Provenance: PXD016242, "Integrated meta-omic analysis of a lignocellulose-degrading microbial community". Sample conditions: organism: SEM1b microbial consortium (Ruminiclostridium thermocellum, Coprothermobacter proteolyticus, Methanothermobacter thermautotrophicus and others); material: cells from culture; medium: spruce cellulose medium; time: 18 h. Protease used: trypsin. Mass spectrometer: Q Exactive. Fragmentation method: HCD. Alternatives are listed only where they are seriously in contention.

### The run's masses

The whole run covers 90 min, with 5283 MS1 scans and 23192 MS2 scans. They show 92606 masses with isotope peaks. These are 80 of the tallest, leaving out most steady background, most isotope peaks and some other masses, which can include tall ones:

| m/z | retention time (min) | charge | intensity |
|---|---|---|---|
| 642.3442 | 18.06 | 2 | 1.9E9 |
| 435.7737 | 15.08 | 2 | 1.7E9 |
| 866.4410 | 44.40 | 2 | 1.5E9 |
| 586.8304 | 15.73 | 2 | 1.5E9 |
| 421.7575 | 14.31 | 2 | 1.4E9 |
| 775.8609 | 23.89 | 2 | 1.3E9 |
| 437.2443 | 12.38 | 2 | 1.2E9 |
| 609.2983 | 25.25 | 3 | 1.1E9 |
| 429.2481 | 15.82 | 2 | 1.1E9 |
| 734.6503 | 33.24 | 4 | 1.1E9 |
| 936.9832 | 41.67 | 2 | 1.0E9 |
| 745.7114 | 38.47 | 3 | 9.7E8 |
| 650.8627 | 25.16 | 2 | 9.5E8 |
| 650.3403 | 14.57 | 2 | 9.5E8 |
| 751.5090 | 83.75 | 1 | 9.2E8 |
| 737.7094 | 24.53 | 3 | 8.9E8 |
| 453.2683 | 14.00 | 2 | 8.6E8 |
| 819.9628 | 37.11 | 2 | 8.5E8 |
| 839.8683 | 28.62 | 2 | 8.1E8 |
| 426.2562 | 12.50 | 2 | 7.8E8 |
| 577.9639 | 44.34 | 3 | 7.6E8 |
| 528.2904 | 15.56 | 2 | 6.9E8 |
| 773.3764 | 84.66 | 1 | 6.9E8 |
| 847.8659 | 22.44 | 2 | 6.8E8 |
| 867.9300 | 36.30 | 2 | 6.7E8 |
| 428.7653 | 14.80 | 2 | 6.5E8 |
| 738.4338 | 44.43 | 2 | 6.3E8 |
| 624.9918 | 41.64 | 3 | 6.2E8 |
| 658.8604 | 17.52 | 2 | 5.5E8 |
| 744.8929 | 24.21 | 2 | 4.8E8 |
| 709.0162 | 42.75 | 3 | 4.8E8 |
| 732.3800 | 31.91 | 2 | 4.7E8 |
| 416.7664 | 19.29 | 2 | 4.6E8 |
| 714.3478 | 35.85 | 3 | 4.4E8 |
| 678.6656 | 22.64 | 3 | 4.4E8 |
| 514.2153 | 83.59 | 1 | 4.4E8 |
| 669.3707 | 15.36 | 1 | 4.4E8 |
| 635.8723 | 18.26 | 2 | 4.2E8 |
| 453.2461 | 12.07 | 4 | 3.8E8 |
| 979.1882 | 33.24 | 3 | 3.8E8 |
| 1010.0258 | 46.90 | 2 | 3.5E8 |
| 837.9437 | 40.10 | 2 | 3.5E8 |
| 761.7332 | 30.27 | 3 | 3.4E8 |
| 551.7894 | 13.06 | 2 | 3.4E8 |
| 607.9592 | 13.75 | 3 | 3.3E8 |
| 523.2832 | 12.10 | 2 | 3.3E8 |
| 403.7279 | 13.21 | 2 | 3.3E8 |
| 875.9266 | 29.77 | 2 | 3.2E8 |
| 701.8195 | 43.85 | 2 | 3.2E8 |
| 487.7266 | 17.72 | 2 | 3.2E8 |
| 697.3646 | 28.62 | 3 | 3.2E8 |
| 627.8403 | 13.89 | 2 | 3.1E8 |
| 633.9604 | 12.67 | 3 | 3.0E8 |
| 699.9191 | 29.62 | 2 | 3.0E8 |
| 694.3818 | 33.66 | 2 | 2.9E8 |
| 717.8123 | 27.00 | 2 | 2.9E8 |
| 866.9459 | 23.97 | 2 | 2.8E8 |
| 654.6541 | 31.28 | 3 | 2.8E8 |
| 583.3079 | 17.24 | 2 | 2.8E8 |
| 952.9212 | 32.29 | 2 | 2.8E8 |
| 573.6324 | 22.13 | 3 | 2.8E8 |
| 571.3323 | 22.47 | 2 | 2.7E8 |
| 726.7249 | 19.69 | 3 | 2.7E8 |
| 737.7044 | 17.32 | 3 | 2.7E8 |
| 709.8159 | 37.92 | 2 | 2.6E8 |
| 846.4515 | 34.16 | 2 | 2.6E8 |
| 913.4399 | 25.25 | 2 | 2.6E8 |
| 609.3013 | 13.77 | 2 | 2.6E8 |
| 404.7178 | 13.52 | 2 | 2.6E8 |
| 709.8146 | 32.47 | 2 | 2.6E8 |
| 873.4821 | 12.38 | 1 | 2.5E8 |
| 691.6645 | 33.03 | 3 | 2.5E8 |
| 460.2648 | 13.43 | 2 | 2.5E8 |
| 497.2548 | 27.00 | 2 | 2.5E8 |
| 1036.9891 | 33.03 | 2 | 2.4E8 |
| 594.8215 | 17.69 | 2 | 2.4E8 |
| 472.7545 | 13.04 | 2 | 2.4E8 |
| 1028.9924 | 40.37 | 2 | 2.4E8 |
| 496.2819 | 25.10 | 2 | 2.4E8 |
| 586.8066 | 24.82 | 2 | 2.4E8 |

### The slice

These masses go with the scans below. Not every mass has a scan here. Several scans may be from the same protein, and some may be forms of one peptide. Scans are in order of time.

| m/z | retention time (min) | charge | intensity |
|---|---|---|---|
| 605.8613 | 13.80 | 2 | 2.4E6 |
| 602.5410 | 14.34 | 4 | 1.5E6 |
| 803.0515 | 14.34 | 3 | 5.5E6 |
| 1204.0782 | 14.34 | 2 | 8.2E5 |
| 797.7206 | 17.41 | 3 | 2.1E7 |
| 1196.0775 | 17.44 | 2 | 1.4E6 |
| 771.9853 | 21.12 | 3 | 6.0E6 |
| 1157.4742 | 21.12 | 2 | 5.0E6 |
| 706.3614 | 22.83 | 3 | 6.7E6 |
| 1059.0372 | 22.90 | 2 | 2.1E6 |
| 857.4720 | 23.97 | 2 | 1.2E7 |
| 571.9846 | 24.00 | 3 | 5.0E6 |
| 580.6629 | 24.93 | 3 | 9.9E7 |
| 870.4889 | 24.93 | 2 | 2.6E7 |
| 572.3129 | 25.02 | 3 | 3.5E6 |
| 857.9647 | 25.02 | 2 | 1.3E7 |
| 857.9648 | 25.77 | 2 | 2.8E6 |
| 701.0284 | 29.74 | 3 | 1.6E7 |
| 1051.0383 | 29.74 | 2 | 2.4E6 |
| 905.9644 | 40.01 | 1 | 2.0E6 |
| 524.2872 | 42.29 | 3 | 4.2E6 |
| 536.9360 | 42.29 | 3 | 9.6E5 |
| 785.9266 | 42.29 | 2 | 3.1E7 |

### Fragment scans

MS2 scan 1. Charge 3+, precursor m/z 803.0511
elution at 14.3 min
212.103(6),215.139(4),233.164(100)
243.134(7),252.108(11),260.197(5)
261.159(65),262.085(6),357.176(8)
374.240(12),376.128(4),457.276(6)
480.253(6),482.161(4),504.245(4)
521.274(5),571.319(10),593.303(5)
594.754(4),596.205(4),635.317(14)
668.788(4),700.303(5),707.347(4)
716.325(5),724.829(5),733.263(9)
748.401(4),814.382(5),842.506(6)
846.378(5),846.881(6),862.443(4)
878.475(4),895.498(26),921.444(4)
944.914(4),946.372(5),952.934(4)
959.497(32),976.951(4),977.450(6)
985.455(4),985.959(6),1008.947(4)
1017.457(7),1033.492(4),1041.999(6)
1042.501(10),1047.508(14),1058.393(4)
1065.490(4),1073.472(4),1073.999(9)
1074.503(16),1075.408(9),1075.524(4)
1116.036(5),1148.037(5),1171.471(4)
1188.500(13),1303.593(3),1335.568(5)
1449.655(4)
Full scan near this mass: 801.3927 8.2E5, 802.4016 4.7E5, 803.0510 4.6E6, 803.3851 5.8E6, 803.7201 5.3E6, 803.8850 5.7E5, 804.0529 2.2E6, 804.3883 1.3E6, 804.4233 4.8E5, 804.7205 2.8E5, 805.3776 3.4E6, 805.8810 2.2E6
Proposed peptide: IFIENVHNHNDDPNINM[Oxidation]NLK
Confidence: very strong
Protein: YvlB/LiaX N-terminal domain-containing protein (Cthe_2130, A3DHA6, Acetivibrio thermocellus)
Marked peaks: internal PN at 212.103; internal IE-28 at 215.139; a2 at 233.164; internal IE at 243.134; internal HN at 252.108; y2 at 260.197; b2 at 261.159; internal NM[Oxidation] at 262.085; internal IEN at 357.176; b3 at 374.240; internal NM[Oxidation]N at 376.128; y4-64 at 457.276; y8(2+) at 480.253; internal HNDD at 482.161; y4-17 at 504.245; y4 at 521.274; y5-64 at 571.319; y5 at 635.317; internal PNINM[Oxidation]N at 700.303; b12(2+) at 724.829; y6 at 748.401; y14-64(2+) at 814.382; y14(2+) at 846.378; y14(2+) iso1 at 846.881; y7 at 862.443; y8-64 at 895.498; y16(2+) at 952.934; y8 at 959.497; b17-17(2+) at 1008.947; b17(2+) at 1017.457; y18-64(2+) at 1041.999; y18-64(2+) iso1 at 1042.501; y18(2+) at 1073.999; y18(2+) iso1 at 1074.503; y11 at 1303.593

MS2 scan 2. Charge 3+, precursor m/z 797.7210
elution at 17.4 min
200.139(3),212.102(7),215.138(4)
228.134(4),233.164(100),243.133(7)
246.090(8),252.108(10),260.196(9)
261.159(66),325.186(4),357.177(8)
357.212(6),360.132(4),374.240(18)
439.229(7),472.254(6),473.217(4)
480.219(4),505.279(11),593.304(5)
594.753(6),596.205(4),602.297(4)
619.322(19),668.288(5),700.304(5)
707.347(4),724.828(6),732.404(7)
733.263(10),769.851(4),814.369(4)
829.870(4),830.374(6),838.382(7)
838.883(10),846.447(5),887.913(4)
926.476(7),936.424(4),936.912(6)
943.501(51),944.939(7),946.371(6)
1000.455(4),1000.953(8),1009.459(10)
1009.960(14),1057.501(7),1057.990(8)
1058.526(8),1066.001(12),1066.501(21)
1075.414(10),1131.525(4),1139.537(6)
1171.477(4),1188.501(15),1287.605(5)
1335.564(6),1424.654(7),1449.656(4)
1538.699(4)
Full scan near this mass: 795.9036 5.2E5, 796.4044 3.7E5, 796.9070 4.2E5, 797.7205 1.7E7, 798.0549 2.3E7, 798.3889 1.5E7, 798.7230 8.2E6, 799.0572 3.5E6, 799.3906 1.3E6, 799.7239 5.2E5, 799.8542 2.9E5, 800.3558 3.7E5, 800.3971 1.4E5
Relative to scan 1, the neutral mass is about 15.99 Da lighter. Shared peaks include that scan's b2, b3, b12(2+) and y2. Shifted by that mass, divided by the ion's charge: scan 1's b17(2+) to 1009.459, y4 to 505.279, y5 to 619.322, y6 to 732.404, y7 to 846.447.
Proposed peptide: IFIENVHNHNDDPNINMNLK
Confidence: very strong
Protein: YvlB/LiaX N-terminal domain-containing protein (Cthe_2130, A3DHA6, Acetivibrio thermocellus)
Marked peaks: internal NI-28 at 200.139; internal PN at 212.102; internal IE-28 at 215.138; internal NI at 228.134; a2 at 233.164; internal IE at 243.133; internal NM at 246.090; internal HN at 252.108; y2 at 260.196; b2 at 261.159; internal PNI at 325.186; internal IEN at 357.177; y3-17 at 357.212; internal NMN at 360.132; b3 at 374.240; internal PNIN at 439.229; y8(2+) at 472.254; internal NINM at 473.217; internal ENVH at 480.219; y4 at 505.279; y5-17 at 602.297; y5 at 619.322; b12(2+) at 724.828; y6 at 732.404; y13(2+) at 769.851; y14-17(2+) at 829.870; b14(2+) at 830.374; y14(2+) at 838.382; y14(2+) iso1 at 838.883; y7 at 846.447; y15(2+) at 887.913; y8-17 at 926.476; y16-17(2+) at 936.424; y8 at 943.501; y16(2+) at 944.939; b17-18(2+) at 1000.455; b17-17(2+) at 1000.953; b17(2+) at 1009.459; b17(2+) iso1 at 1009.960; y9 at 1058.526; y18(2+) at 1066.001; y18(2+) iso1 at 1066.501; y19(2+) at 1139.537; y11 at 1287.605; y12 at 1424.654; y13 at 1538.699

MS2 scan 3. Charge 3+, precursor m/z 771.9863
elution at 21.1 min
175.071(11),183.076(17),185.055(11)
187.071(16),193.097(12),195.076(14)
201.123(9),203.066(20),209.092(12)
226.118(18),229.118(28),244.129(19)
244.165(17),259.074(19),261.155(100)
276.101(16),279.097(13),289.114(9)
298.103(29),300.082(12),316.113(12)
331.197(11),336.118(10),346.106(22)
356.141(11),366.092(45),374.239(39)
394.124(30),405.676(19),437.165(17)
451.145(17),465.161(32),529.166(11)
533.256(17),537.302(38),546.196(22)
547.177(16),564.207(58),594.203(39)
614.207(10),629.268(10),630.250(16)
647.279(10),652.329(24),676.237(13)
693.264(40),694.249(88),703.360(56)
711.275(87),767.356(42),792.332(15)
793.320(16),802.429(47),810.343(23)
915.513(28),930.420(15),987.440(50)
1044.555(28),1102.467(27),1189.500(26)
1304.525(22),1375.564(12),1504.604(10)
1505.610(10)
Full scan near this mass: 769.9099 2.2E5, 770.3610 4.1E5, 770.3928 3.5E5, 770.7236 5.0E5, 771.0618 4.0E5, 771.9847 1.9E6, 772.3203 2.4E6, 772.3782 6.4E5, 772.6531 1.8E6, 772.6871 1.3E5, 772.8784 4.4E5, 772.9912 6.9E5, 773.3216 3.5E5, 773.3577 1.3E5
Proposed peptide: QM[Oxidation]SSNFVEADSDGYDDYINK
Confidence: very strong
Protein: YvlB/LiaX N-terminal domain-containing protein (Cthe_2130, A3DHA6, Acetivibrio thermocellus)
Marked peaks: internal SS at 175.071; internal DS-18 at 185.055; internal AD at 187.071; internal VE-28 at 201.123; internal DS at 203.066; internal VE at 229.118; y2-17 at 244.129; b2-17 at 259.074; y2 at 261.155; b2 at 276.101; internal YD at 279.097; internal SSN at 289.114; internal EAD-18 at 298.103; internal EAD at 316.113; internal DGY at 336.118; b3-17 at 346.106; y3 at 374.239; internal YDD at 394.124; internal DGYD at 451.145; y4 at 537.302; b5-18 at 546.196; b5-17 at 547.177; b5 at 564.207; b6-64 at 647.279; y5 at 652.329; b6-18 at 693.264; b6-17 at 694.249; b6 at 711.275; y6 at 767.356; b7-18 at 792.332; b7-17 at 793.320; b7 at 810.343; y7 at 930.420; y8 at 987.440; y9 at 1102.467; y10 at 1189.500; y11 at 1304.525; y12 at 1375.564; y13 at 1504.604; y13 iso1 at 1505.610

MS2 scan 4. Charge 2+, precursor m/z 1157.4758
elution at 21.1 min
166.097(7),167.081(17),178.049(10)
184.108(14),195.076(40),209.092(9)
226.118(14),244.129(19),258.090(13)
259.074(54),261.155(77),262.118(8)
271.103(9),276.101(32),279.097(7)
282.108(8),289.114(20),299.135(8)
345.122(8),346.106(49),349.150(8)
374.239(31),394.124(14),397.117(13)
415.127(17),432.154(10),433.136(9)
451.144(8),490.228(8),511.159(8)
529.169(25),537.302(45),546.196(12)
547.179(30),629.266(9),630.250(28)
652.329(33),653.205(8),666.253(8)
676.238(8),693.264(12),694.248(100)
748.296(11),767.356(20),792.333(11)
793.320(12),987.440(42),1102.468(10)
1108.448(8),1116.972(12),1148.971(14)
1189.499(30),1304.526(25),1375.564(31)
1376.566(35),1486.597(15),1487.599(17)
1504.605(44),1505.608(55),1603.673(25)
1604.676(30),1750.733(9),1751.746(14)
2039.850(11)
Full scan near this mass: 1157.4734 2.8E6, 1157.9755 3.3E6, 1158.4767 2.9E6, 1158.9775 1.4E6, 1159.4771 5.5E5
Same neutral mass as scan 3, in a different charge state and at about the same time. The peaks in common include that scan's y5, y6, y8, y9, y10, y11, y12 and y13.
Proposed peptide: QM[Oxidation]SSNFVEADSDGYDDYINK
Confidence: very strong
Protein: YvlB/LiaX N-terminal domain-containing protein (Cthe_2130, A3DHA6, Acetivibrio thermocellus)
Marked peaks: y2-17 at 244.129; b2-18 at 258.090; b2-17 at 259.074; y2 at 261.155; internal NF at 262.118; internal SSN-18 at 271.103; b2 at 276.101; internal YD at 279.097; internal SSN at 289.114; b3-64 at 299.135; b3-18 at 345.122; b3-17 at 346.106; internal SNF at 349.150; y3 at 374.239; internal YDD at 394.124; b4-18 at 432.154; b4-17 at 433.136; internal DGYD at 451.144; internal NFVE at 490.228; y4 at 537.302; b5-18 at 546.196; b5-17 at 547.179; y5 at 652.329; b6-18 at 693.264; b6-17 at 694.248; y6 at 767.356; b7-18 at 792.333; b7-17 at 793.320; y8 at 987.440; y9 at 1102.468; precursor-17(2+) at 1148.971; y10 at 1189.499; y11 at 1304.526; y12 at 1375.564; y12 iso1 at 1376.566; y13-18 at 1486.597; y13-18 iso1 at 1487.599; y13 at 1504.605; y13 iso1 at 1505.608; y14 at 1603.673; y14 iso1 at 1604.676; y15 at 1750.733; y15 iso1 at 1751.746

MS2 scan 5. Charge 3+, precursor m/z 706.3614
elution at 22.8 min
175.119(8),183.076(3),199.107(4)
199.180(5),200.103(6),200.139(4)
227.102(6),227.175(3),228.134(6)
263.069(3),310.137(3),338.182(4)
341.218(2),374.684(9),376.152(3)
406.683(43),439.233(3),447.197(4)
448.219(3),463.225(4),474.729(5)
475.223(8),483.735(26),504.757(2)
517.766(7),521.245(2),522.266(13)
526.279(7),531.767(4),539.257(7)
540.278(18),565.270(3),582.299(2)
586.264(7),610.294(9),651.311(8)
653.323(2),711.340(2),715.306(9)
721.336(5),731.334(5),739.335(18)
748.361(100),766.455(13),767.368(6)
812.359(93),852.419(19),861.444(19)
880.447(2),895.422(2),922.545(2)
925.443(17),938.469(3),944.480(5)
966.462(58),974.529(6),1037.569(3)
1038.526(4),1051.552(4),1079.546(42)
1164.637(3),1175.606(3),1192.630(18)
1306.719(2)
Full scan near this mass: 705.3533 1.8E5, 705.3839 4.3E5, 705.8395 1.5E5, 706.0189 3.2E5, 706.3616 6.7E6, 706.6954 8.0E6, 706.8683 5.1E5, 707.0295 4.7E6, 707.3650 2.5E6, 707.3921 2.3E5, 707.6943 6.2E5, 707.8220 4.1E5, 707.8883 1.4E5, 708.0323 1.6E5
Proposed peptide: AQTTHAEINLLIPEM[Oxidation]TYR
Confidence: very strong
Protein: YvlB/LiaX N-terminal domain-containing protein (Cthe_2130, A3DHA6, Acetivibrio thermocellus)
Marked peaks: y1 at 175.119; b2-17 at 183.076; internal PE-28 at 199.107; internal LL-28 at 199.180; b2 at 200.103; internal IN-28 at 200.139; internal PE at 227.102; internal LL at 227.175; internal IN at 228.134; y2 at 338.182; internal INL at 341.218; y6-64(2+) at 374.684; y6(2+) at 406.683; y3 at 439.233; y7(2+) at 463.225; b9-18(2+) at 474.729; b9-17(2+) at 475.223; b9(2+) at 483.735; b5-18 at 521.245; y4-64 at 522.266; b10-17(2+) at 531.767; b5 at 539.257; b10(2+) at 540.278; a6 at 582.299; y4 at 586.264; b6 at 610.294; y5-64 at 651.311; a7 at 711.340; y5 at 715.306; b7 at 739.335; y6-64 at 748.361; y6 at 812.359; b8 at 852.419; y7-64 at 861.444; y7 at 925.443; a9 at 938.469; b9 at 966.462; y8-64 at 974.529; y8 at 1038.526; a10 at 1051.552; b10 at 1079.546; a11 at 1164.637; b11-17 at 1175.606; b11 at 1192.630

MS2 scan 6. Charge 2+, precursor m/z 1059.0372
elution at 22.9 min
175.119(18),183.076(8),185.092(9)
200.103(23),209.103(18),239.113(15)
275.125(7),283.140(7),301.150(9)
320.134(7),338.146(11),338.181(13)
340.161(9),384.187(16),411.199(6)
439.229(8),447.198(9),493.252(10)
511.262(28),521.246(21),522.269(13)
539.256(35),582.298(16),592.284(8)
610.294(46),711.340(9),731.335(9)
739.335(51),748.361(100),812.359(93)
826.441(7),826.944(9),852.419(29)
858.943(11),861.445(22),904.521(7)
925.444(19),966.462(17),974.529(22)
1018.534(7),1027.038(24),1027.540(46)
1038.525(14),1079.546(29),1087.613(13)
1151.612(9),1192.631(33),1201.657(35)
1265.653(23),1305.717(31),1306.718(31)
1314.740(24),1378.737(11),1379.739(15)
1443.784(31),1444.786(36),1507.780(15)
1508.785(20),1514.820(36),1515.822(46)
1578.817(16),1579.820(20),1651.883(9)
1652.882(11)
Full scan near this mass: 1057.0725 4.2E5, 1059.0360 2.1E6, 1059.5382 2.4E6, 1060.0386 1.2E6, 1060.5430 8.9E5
The same neutral mass as scan 5, in a different charge state and at about the same time. The peaks in common include scan 5's b10, b11, y1, y2, y3, y6, y7 and y8.
Proposed peptide: AQTTHAEINLLIPEM[Oxidation]TYR
Confidence: very strong
Protein: YvlB/LiaX N-terminal domain-containing protein (Cthe_2130, A3DHA6, Acetivibrio thermocellus)
Marked peaks: y1 at 175.119; b2-17 at 183.076; b2 at 200.103; internal HA at 209.103; internal TH at 239.113; b3-18 at 283.140; b3 at 301.150; internal HAE-18 at 320.134; internal HAE at 338.146; y2 at 338.181; internal TTH at 340.161; b4-18 at 384.187; internal TTHA at 411.199; y3 at 439.229; a5 at 511.262; b5-18 at 521.246; y4-64 at 522.269; b5 at 539.256; a6 at 582.298; b6-18 at 592.284; b6 at 610.294; a7 at 711.340; b7 at 739.335; y6-64 at 748.361; y6 at 812.359; b8 at 852.419; y7-64 at 861.445; y7 at 925.444; b9 at 966.462; y8-64 at 974.529; precursor-64(2+) at 1027.038; precursor-64(2+) iso1 at 1027.540; y8 at 1038.525; b10 at 1079.546; y9-64 at 1087.613; y9 at 1151.612; b11 at 1192.631; y10-64 at 1201.657; y10 at 1265.653; b12 at 1305.717; b12 iso1 at 1306.718; y11-64 at 1314.740; y11 at 1378.737; y11 iso1 at 1379.739; y12-64 at 1443.784; y12-64 iso1 at 1444.786; y12 at 1507.780; y12 iso1 at 1508.785; y13-64 at 1514.820; y13-64 iso1 at 1515.822; y13 at 1578.817; y13 iso1 at 1579.820; y14-64 at 1651.883; y14-64 iso1 at 1652.882

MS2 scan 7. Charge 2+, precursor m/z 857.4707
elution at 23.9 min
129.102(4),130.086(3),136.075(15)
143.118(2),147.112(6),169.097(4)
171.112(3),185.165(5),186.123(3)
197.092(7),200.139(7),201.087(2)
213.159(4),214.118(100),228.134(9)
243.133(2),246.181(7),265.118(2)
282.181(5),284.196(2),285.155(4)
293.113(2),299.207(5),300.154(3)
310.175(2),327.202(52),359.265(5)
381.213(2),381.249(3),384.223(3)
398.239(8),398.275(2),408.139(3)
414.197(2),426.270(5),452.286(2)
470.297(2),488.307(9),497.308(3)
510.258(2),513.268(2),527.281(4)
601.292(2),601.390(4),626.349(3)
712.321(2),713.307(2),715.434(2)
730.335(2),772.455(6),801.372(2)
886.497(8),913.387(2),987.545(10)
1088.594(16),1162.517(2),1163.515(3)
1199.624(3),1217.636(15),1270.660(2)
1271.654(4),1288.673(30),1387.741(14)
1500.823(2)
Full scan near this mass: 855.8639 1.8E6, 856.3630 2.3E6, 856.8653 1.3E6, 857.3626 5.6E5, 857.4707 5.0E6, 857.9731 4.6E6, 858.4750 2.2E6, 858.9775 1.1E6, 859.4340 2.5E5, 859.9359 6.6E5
Proposed peptide: VNIVAETTNGNIEIVK
Confidence: very strong
Protein: YvlB/LiaX N-terminal domain-containing protein (Cthe_2130, A3DHA6, Acetivibrio thermocellus)
Marked peaks: y1-18 at 129.102; y1-17 at 130.086; internal VA-28 at 143.118; y1 at 147.112; internal VA at 171.112; internal IV-28 at 185.165; a2 at 186.123; b2-17 at 197.092; internal NI-28 at 200.139; internal AE at 201.087; internal IV at 213.159; b2 at 214.118; internal NI at 228.134; internal IE at 243.133; y2 at 246.181; internal IVA at 284.196; internal GNI at 285.155; a3 at 299.207; internal VAE at 300.154; b3-17 at 310.175; b3 at 327.202; y3 at 359.265; internal NIVA at 398.239; a4 at 398.275; internal GNIE at 414.197; b4 at 426.270; y4-18 at 470.297; y4 at 488.307; b5 at 497.308; y5 at 601.390; b6 at 626.349; y6 at 715.434; y7 at 772.455; y8 at 886.497; y9 at 987.545; y10 at 1088.594; y11-18 at 1199.624; y11 at 1217.636; y12-18 at 1270.660; y12-17 at 1271.654; y12 at 1288.673; y13 at 1387.741; y14 at 1500.823

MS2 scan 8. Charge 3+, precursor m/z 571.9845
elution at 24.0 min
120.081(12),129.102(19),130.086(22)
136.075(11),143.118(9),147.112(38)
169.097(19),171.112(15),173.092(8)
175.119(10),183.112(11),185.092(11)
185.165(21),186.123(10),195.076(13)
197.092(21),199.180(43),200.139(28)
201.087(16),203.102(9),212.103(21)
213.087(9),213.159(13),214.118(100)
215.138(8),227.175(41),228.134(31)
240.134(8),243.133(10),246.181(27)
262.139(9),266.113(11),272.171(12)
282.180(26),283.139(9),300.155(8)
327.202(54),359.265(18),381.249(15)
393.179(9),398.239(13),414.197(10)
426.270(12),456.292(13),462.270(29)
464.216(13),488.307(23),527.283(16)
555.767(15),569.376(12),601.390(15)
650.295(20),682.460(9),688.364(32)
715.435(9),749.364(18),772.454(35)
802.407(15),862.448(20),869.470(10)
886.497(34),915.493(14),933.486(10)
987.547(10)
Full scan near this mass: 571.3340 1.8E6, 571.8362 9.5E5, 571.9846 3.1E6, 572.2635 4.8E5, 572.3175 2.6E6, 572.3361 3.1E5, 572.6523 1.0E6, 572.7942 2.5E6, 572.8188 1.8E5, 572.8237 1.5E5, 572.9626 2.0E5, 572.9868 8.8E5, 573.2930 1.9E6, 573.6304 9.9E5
Same neutral mass as scan 7, in a different charge state and at about the same time. Shared peaks include scan 7's y2, y3, y4, y5, y6, y7, y8 and y9.
Proposed peptide: VNIVAETTNGNIEIVK
Confidence: very strong
Protein: YvlB/LiaX N-terminal domain-containing protein (Cthe_2130, A3DHA6, Acetivibrio thermocellus)
Marked peaks: y1-18 at 129.102; y1-17 at 130.086; y1 at 147.112; a2 at 186.123; b2-17 at 197.092; b2 at 214.118; y2 at 246.181; internal VAE at 300.155; b3 at 327.202; y3 at 359.265; internal NIVA at 398.239; internal GNIE at 414.197; b4 at 426.270; y4 at 488.307; y5 at 601.390; y6 at 715.435; y7 at 772.454; y8-17 at 869.470; y8 at 886.497; y9 at 987.547

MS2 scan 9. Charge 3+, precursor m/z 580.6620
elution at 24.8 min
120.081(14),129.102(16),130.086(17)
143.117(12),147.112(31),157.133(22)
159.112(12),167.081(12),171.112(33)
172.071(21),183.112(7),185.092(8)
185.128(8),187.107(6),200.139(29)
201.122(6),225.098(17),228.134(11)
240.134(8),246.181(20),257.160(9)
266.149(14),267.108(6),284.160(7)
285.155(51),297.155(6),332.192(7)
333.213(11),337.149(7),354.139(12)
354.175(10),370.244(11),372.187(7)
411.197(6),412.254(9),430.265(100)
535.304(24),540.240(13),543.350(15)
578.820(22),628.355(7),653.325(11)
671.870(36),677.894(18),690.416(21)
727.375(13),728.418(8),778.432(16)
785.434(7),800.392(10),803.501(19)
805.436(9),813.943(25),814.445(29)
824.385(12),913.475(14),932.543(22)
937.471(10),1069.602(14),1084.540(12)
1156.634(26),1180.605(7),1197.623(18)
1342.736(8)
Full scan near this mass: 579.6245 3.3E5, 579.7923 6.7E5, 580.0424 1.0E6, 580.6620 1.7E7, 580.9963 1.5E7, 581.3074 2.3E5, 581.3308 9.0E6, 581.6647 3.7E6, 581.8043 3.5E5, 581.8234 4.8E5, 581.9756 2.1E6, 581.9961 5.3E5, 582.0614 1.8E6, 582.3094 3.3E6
Proposed peptide: IGNISVSHEIFLPSVK
Confidence: very strong
Protein: YvlB/LiaX N-terminal domain-containing protein (Cthe_2130, A3DHA6, Acetivibrio thermocellus)
Marked peaks: Imm-F at 120.081; y1-18 at 129.102; y1-17 at 130.086; a2 at 143.117; y1 at 147.112; internal SV-28 at 159.112; internal PS-18 at 167.081; b2 at 171.112; internal GN at 172.071; internal IS-18 at 183.112; internal PS at 185.092; internal SV at 187.107; internal NI-28 at 200.139; internal IS at 201.122; internal SH at 225.098; internal NI at 228.134; y2 at 246.181; a3 at 257.160; internal PSV-18 at 266.149; internal HE at 267.108; internal PSV at 284.160; b3 at 285.155; y3 at 333.213; internal SHE at 354.139; internal GNIS at 372.187; internal SVSH at 411.197; y4-18 at 412.254; y4 at 430.265; y9(2+) at 535.304; y5 at 543.350; y10(2+) at 578.820; y11(2+) at 628.355; y12(2+) at 671.870; y6 at 690.416; y13(2+) at 728.418; y14(2+) at 785.434; y7 at 803.501; y15-17(2+) at 805.436; y15(2+) at 813.943; y15(2+) iso1 at 814.445; y8 at 932.543; b9 at 937.471; y9 at 1069.602; y10 at 1156.634; b11-17 at 1180.605; b11 at 1197.623; y12 at 1342.736

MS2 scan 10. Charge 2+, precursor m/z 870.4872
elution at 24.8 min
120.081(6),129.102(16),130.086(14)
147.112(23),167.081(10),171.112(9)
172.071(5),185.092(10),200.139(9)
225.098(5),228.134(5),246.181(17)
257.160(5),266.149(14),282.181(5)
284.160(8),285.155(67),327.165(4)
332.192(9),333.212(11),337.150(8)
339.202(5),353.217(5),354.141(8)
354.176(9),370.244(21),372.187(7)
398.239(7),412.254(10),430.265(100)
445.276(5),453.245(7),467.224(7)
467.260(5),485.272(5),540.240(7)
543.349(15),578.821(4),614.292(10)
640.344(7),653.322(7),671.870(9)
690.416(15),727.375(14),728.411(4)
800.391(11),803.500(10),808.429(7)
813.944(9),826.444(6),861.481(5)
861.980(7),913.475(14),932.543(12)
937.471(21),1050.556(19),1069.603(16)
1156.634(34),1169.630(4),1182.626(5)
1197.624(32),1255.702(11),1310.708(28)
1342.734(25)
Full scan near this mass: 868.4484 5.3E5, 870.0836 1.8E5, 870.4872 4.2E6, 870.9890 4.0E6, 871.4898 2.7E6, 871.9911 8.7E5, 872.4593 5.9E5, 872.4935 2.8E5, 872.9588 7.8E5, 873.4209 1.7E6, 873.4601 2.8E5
Same neutral mass as scan 9, at another charge and at about the same time. Recurring here: scan 9's y8, y9, y10, y10(2+), y12, y12(2+), y13(2+) and y15(2+).
Proposed peptide: IGNISVSHEIFLPSVK
Confidence: very strong
Protein: YvlB/LiaX N-terminal domain-containing protein (Cthe_2130, A3DHA6, Acetivibrio thermocellus)
Marked peaks: Imm-F at 120.081; y1-18 at 129.102; y1-17 at 130.086; y1 at 147.112; internal PS-18 at 167.081; b2 at 171.112; internal GN at 172.071; internal PS at 185.092; internal NI-28 at 200.139; internal SH at 225.098; internal NI at 228.134; y2 at 246.181; a3 at 257.160; internal PSV-18 at 266.149; internal PSV at 284.160; b3 at 285.155; y3 at 333.212; internal SHE at 354.141; a4 at 370.244; internal GNIS at 372.187; b4 at 398.239; y4-18 at 412.254; y4 at 430.265; internal SHEI at 467.224; b5-18 at 467.260; b5 at 485.272; y5 at 543.349; y10(2+) at 578.821; y12(2+) at 671.870; y6 at 690.416; y13(2+) at 728.411; y7 at 803.500; b8 at 808.429; y15(2+) at 813.944; precursor-18(2+) at 861.481; precursor-17(2+) at 861.980; y8 at 932.543; b9 at 937.471; b10 at 1050.556; y9 at 1069.603; y10 at 1156.634; a11 at 1169.630; b11 at 1197.624; y11 at 1255.702; b12 at 1310.708; y12 at 1342.734

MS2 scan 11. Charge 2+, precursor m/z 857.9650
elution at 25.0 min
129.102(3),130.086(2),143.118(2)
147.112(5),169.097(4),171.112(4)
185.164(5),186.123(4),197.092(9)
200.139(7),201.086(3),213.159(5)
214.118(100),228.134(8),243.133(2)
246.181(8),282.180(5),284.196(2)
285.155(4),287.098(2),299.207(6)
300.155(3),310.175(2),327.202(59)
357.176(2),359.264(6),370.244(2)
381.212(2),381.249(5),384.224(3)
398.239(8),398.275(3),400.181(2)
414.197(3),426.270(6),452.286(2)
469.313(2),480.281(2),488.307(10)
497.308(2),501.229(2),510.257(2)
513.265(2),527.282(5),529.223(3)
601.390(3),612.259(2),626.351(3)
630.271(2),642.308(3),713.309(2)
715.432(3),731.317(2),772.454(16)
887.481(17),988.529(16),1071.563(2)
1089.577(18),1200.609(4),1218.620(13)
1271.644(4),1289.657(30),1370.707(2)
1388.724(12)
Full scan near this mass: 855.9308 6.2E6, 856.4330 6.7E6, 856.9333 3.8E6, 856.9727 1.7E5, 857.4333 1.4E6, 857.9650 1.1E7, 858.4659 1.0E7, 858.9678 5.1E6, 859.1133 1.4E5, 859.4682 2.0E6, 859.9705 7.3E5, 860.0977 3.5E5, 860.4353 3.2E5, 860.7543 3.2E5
Compared with scan 8, the neutral mass is about 0.98 Da heavier. The peaks in common include that scan's b4, y1, y2, y3, y4, y5, y6 and y7. Moved by the same mass: scan 8's y8 to 887.481, y9 to 988.529.
Proposed peptide: VNIVAETTN[Deamidated]GNIEIVK
Confidence: very strong
Protein: YvlB/LiaX N-terminal domain-containing protein (Cthe_2130, A3DHA6, Acetivibrio thermocellus)
Marked peaks: y1-18 at 129.102; y1-17 at 130.086; internal VA-28 at 143.118; y1 at 147.112; internal VA at 171.112; internal IV-28 at 185.164; a2 at 186.123; b2-17 at 197.092; internal NI-28 at 200.139; internal AE at 201.086; internal IV at 213.159; b2 at 214.118; internal NI at 228.134; internal IE at 243.133; y2 at 246.181; internal IVA at 284.196; internal GNI at 285.155; internal N[Deamidated]GN at 287.098; a3 at 299.207; internal VAE at 300.155; b3-17 at 310.175; b3 at 327.202; internal NIE at 357.176; y3 at 359.264; internal NIVA at 398.239; a4 at 398.275; internal N[Deamidated]GNI at 400.181; internal GNIE at 414.197; b4 at 426.270; a5 at 469.313; b5-17 at 480.281; y4 at 488.307; b5 at 497.308; y5 at 601.390; b6 at 626.351; y6 at 715.432; y7 at 772.454; y8 at 887.481; y9 at 988.529; y10-18 at 1071.563; y10 at 1089.577; y11-18 at 1200.609; y11 at 1218.620; y12-18 at 1271.644; y12 at 1289.657; y13-18 at 1370.707; y13 at 1388.724

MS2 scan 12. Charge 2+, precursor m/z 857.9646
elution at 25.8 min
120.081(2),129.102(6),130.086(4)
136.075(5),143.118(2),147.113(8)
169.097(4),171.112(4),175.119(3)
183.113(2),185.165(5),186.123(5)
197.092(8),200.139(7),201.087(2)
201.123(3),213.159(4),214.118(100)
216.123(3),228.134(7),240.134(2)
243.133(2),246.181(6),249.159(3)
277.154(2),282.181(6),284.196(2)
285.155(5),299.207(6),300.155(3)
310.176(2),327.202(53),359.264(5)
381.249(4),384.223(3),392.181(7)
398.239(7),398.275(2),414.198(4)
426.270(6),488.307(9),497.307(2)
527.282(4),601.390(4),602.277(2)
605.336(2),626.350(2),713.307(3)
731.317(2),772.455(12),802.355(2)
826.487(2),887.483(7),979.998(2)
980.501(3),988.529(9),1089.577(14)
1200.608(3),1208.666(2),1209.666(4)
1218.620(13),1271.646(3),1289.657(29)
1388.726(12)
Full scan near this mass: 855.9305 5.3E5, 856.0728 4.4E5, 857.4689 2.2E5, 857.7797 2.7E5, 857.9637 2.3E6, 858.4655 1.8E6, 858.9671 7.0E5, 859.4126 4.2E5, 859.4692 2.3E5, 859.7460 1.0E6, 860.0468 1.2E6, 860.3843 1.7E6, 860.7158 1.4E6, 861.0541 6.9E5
The same precursor as scan 11. The peaks in common include scan 11's y5, y7, y8, y9, y10, y11, y12 and y13.
Proposed peptide: VNIVAETTN[Deamidated]GNIEIVK
Confidence: very strong
Protein: YvlB/LiaX N-terminal domain-containing protein (Cthe_2130, A3DHA6, Acetivibrio thermocellus)
Marked peaks: y1-18 at 129.102; y1-17 at 130.086; internal VA-28 at 143.118; y1 at 147.113; internal VA at 171.112; internal IV-28 at 185.165; a2 at 186.123; b2-17 at 197.092; internal NI-28 at 200.139; internal AE at 201.087; internal IV at 213.159; b2 at 214.118; internal NI at 228.134; internal IE at 243.133; y2 at 246.181; internal IVA at 284.196; internal GNI at 285.155; a3 at 299.207; internal VAE at 300.155; b3-17 at 310.176; b3 at 327.202; y3 at 359.264; internal NIVA at 398.239; a4 at 398.275; internal GNIE at 414.198; b4 at 426.270; y4 at 488.307; b5 at 497.307; y5 at 601.390; b6 at 626.350; y7 at 772.455; y8 at 887.483; y9 at 988.529; y10 at 1089.577; y11-18 at 1200.608; y11 at 1218.620; y12-18 at 1271.646; y12 at 1289.657; y13 at 1388.726

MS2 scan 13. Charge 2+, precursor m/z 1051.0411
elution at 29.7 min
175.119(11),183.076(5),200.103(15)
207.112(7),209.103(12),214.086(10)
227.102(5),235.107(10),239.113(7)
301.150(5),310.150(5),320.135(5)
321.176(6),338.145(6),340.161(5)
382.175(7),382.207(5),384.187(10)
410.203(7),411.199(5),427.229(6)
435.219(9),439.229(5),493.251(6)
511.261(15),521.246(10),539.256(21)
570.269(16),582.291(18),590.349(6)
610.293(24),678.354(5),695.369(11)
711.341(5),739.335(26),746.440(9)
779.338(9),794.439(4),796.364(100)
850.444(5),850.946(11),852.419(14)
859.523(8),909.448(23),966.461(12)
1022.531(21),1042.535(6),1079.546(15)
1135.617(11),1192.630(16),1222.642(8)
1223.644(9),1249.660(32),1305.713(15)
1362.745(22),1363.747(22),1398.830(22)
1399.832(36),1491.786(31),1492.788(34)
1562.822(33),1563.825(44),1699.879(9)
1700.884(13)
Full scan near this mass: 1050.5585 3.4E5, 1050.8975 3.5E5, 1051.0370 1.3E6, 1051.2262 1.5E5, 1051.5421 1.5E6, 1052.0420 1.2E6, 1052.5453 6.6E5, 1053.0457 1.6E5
Compared with scan 6, this peptide measures about 15.99 Da lighter. Recurring here: that scan's b7, b8, b9, b10, b11, b12, y1 and y3. Moved by the same mass: that scan's y6 to 796.364, y7 to 909.448, y8 to 1022.531, y9 to 1135.617, y10 to 1249.660.
Proposed peptide: AQTTHAEINLLIPEMTYR
Confidence: very strong
Protein: YvlB/LiaX N-terminal domain-containing protein (Cthe_2130, A3DHA6, Acetivibrio thermocellus)
Marked peaks: y1 at 175.119; b2-17 at 183.076; b2 at 200.103; internal HA at 209.103; internal PE at 227.102; internal TH at 239.113; b3 at 301.150; internal THA at 310.150; internal HAE-18 at 320.135; internal HAE at 338.145; internal TTH at 340.161; b4-18 at 384.187; internal TTHA at 411.199; y3 at 439.229; a5 at 511.261; b5-18 at 521.246; b5 at 539.256; y4 at 570.269; b6 at 610.293; a7 at 711.341; b7 at 739.335; y6-17 at 779.338; y6 at 796.364; y14(2+) at 850.444; y14(2+) iso1 at 850.946; b8 at 852.419; y7 at 909.448; b9 at 966.461; y8 at 1022.531; precursor-17(2+) at 1042.535; b10 at 1079.546; y9 at 1135.617; b11 at 1192.630; y10 at 1249.660; b12 at 1305.713; y11 at 1362.745; y11 iso1 at 1363.747; y12 at 1491.786; y12 iso1 at 1492.788; y13 at 1562.822; y13 iso1 at 1563.825; y14 at 1699.879; y14 iso1 at 1700.884

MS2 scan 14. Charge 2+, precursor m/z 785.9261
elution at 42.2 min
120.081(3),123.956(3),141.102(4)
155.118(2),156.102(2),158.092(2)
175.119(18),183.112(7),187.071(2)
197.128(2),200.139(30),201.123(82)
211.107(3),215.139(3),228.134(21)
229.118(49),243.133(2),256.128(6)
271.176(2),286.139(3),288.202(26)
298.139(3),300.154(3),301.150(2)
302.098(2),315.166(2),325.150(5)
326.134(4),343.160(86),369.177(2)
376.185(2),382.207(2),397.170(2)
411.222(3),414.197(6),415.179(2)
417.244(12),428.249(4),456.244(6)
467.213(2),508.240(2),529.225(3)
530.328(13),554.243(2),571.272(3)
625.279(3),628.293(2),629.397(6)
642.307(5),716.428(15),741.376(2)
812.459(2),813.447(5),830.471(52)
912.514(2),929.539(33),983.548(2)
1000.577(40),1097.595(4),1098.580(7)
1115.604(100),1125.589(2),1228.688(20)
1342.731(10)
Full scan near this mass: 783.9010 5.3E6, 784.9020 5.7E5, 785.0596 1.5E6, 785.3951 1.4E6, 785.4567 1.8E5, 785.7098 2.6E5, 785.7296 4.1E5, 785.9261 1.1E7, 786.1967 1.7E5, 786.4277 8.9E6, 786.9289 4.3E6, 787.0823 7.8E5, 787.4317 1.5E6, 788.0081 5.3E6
Proposed peptide: DINIDAVNSVIEIR
Confidence: very strong
Protein: YvlB/LiaX N-terminal domain-containing protein (Cthe_2130, A3DHA6, Acetivibrio thermocellus)
Marked peaks: y1-17 at 158.092; y1 at 175.119; internal DA at 187.071; internal IN-28 at 200.139; a2 at 201.123; b2-18 at 211.107; internal IE-28 at 215.139; internal IN at 228.134; b2 at 229.118; internal IE at 243.133; y2-17 at 271.176; internal DAV at 286.139; y2 at 288.202; internal IDA at 300.154; internal VNS at 301.150; a3 at 315.166; b3-18 at 325.150; b3-17 at 326.134; b3 at 343.160; internal NIDA at 414.197; y3 at 417.244; a4 at 428.249; b4 at 456.244; y4 at 530.328; b5-17 at 554.243; b5 at 571.272; b6-17 at 625.279; y5 at 629.397; b6 at 642.307; y6 at 716.428; b7 at 741.376; y7-18 at 812.459; y7-17 at 813.447; y7 at 830.471; y8-17 at 912.514; y8 at 929.539; y9-17 at 983.548; y9 at 1000.577; y10-18 at 1097.595; y10-17 at 1098.580; y10 at 1115.604; y11 at 1228.688; y12 at 1342.731

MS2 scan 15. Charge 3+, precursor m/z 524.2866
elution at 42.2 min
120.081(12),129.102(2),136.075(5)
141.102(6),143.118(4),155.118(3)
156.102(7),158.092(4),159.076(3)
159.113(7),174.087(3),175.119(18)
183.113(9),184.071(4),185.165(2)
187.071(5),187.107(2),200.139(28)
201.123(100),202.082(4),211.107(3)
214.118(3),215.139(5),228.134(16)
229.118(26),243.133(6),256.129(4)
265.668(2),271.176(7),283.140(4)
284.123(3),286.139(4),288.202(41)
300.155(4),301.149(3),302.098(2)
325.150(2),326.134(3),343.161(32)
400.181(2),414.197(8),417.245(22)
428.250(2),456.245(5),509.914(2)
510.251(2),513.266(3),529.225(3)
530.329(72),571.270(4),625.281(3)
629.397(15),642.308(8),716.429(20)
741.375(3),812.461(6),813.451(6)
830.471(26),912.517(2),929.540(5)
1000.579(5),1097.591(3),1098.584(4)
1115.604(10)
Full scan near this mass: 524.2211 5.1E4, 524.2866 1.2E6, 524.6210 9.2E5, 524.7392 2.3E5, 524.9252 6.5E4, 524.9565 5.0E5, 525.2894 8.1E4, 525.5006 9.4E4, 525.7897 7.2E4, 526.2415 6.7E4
Same neutral mass as scan 14, in a different charge state and at about the same time. The peaks in common include that scan's y3, y4, y5, y6, y7, y8, y9 and y10.
Proposed peptide: DINIDAVNSVIEIR
Confidence: very strong
Protein: YvlB/LiaX N-terminal domain-containing protein (Cthe_2130, A3DHA6, Acetivibrio thermocellus)
Marked peaks: y1-17 at 158.092; internal DA-28 at 159.076; internal SV-28 at 159.113; internal NS-28 at 174.087; y1 at 175.119; internal NS-18 at 184.071; internal DA at 187.071; internal SV at 187.107; internal IN-28 at 200.139; a2 at 201.123; internal NS at 202.082; b2-18 at 211.107; internal VN at 214.118; internal IE-28 at 215.139; internal IN at 228.134; b2 at 229.118; internal IE at 243.133; y4(2+) at 265.668; y2-17 at 271.176; internal VNS-18 at 283.140; internal DAV at 286.139; y2 at 288.202; internal IDA at 300.155; internal VNS at 301.149; b3-18 at 325.150; b3-17 at 326.134; b3 at 343.161; internal DAVN at 400.181; internal NIDA at 414.197; y3 at 417.245; a4 at 428.250; b4 at 456.245; y4 at 530.329; b5 at 571.270; b6-17 at 625.281; y5 at 629.397; b6 at 642.308; y6 at 716.429; b7 at 741.375; y7-18 at 812.461; y7-17 at 813.451; y7 at 830.471; y8-17 at 912.517; y8 at 929.540; y9 at 1000.579; y10-18 at 1097.591; y10-17 at 1098.584; y10 at 1115.604

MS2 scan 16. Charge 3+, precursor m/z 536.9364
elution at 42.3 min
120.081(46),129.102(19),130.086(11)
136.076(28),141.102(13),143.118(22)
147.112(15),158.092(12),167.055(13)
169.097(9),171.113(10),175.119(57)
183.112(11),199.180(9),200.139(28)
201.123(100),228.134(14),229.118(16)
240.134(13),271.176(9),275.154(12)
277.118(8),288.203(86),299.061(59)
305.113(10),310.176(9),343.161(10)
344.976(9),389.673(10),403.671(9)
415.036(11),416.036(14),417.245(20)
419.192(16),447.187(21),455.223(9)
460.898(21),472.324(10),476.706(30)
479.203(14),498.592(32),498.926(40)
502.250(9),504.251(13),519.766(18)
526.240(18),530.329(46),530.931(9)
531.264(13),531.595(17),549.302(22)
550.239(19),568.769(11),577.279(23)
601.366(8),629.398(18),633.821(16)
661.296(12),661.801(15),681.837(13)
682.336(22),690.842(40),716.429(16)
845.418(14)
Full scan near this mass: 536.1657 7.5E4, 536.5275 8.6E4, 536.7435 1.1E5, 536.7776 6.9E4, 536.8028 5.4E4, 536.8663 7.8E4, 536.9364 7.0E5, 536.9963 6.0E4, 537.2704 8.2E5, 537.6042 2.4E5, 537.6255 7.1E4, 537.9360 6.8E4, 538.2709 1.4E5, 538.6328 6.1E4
Relative to scan 15, the neutral mass is about 37.95 Da heavier. Shared peaks include scan 15's b2, b3, y1, y2, y3, y4, y5 and y6.
Proposed peptide: DINIDAVNSVIEIR, carrying a calcium ion in place of two protons (+37.947 Da) at an undetermined site
Confidence: strong
Protein: YvlB/LiaX N-terminal domain-containing protein (Cthe_2130, A3DHA6, Acetivibrio thermocellus)
Marked peaks: internal AV-28 at 143.118; y1-17 at 158.092; internal AV at 171.113; y1 at 175.119; internal IN-28 at 200.139; a2 at 201.123; internal IN at 228.134; b2 at 229.118; y2-17 at 271.176; y2 at 288.203; b3 at 343.161; y3 at 417.245; y12(3+) at 460.898; y13(3+) at 498.592; y13(3+) iso1 at 498.926; y4 at 530.329; precursor-18(3+) at 530.931; precursor-17(3+) at 531.264; precursor-17(3+) iso1 at 531.595; y10-17(2+) at 568.769; y10(2+) at 577.279; y5 at 629.398; y11(2+) at 633.821; y12-18(2+) at 681.837; y12(2+) at 690.842; y6 at 716.429

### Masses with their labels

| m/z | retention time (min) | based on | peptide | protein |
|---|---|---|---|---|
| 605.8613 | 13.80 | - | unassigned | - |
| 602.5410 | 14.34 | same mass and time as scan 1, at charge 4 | IFIENVHNHNDDPNINM[Oxidation]NLK | YvlB/LiaX N-terminal domain-containing protein (A3DHA6) |
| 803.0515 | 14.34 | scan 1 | IFIENVHNHNDDPNINM[Oxidation]NLK | YvlB/LiaX N-terminal domain-containing protein (A3DHA6) |
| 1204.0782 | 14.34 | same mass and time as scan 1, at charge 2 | IFIENVHNHNDDPNINM[Oxidation]NLK | YvlB/LiaX N-terminal domain-containing protein (A3DHA6) |
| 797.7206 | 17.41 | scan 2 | IFIENVHNHNDDPNINMNLK | YvlB/LiaX N-terminal domain-containing protein (A3DHA6) |
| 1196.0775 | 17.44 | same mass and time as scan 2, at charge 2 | IFIENVHNHNDDPNINMNLK | YvlB/LiaX N-terminal domain-containing protein (A3DHA6) |
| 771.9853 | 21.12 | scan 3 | QM[Oxidation]SSNFVEADSDGYDDYINK | YvlB/LiaX N-terminal domain-containing protein (A3DHA6) |
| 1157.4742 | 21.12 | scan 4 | QM[Oxidation]SSNFVEADSDGYDDYINK | YvlB/LiaX N-terminal domain-containing protein (A3DHA6) |
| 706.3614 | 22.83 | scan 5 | AQTTHAEINLLIPEM[Oxidation]TYR | YvlB/LiaX N-terminal domain-containing protein (A3DHA6) |
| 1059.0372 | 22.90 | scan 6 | AQTTHAEINLLIPEM[Oxidation]TYR | YvlB/LiaX N-terminal domain-containing protein (A3DHA6) |
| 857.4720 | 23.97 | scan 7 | VNIVAETTNGNIEIVK | YvlB/LiaX N-terminal domain-containing protein (A3DHA6) |
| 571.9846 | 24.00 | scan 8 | VNIVAETTNGNIEIVK | YvlB/LiaX N-terminal domain-containing protein (A3DHA6) |
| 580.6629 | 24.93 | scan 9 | IGNISVSHEIFLPSVK | YvlB/LiaX N-terminal domain-containing protein (A3DHA6) |
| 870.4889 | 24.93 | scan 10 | IGNISVSHEIFLPSVK | YvlB/LiaX N-terminal domain-containing protein (A3DHA6) |
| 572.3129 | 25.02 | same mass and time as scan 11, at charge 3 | VNIVAETTN[Deamidated]GNIEIVK | YvlB/LiaX N-terminal domain-containing protein (A3DHA6) |
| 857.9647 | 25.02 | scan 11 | VNIVAETTN[Deamidated]GNIEIVK | YvlB/LiaX N-terminal domain-containing protein (A3DHA6) |
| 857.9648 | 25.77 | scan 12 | VNIVAETTN[Deamidated]GNIEIVK | YvlB/LiaX N-terminal domain-containing protein (A3DHA6) |
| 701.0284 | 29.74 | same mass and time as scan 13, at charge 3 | AQTTHAEINLLIPEMTYR | YvlB/LiaX N-terminal domain-containing protein (A3DHA6) |
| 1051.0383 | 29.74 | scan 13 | AQTTHAEINLLIPEMTYR | YvlB/LiaX N-terminal domain-containing protein (A3DHA6) |
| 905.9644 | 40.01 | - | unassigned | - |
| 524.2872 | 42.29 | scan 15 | DINIDAVNSVIEIR | YvlB/LiaX N-terminal domain-containing protein (A3DHA6) |
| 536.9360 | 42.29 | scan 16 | DINIDAVNSVIEIR + a calcium ion in place of two protons (+37.947 Da) (site open) | YvlB/LiaX N-terminal domain-containing protein (A3DHA6) |
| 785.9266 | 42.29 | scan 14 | DINIDAVNSVIEIR | YvlB/LiaX N-terminal domain-containing protein (A3DHA6) |

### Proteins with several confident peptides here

- Scans 1, 2, 3, 4, 5, 6, 7, 8, 9, 10, 11, 12, 13, 14, 15 and 16: 6 peptides of YvlB/LiaX N-terminal domain-containing protein (Cthe_2130, A3DHA6, Acetivibrio thermocellus). These scans cover residues 228-243, 303-316, 332-351, 373-390 and 395-430 of its 430 residues.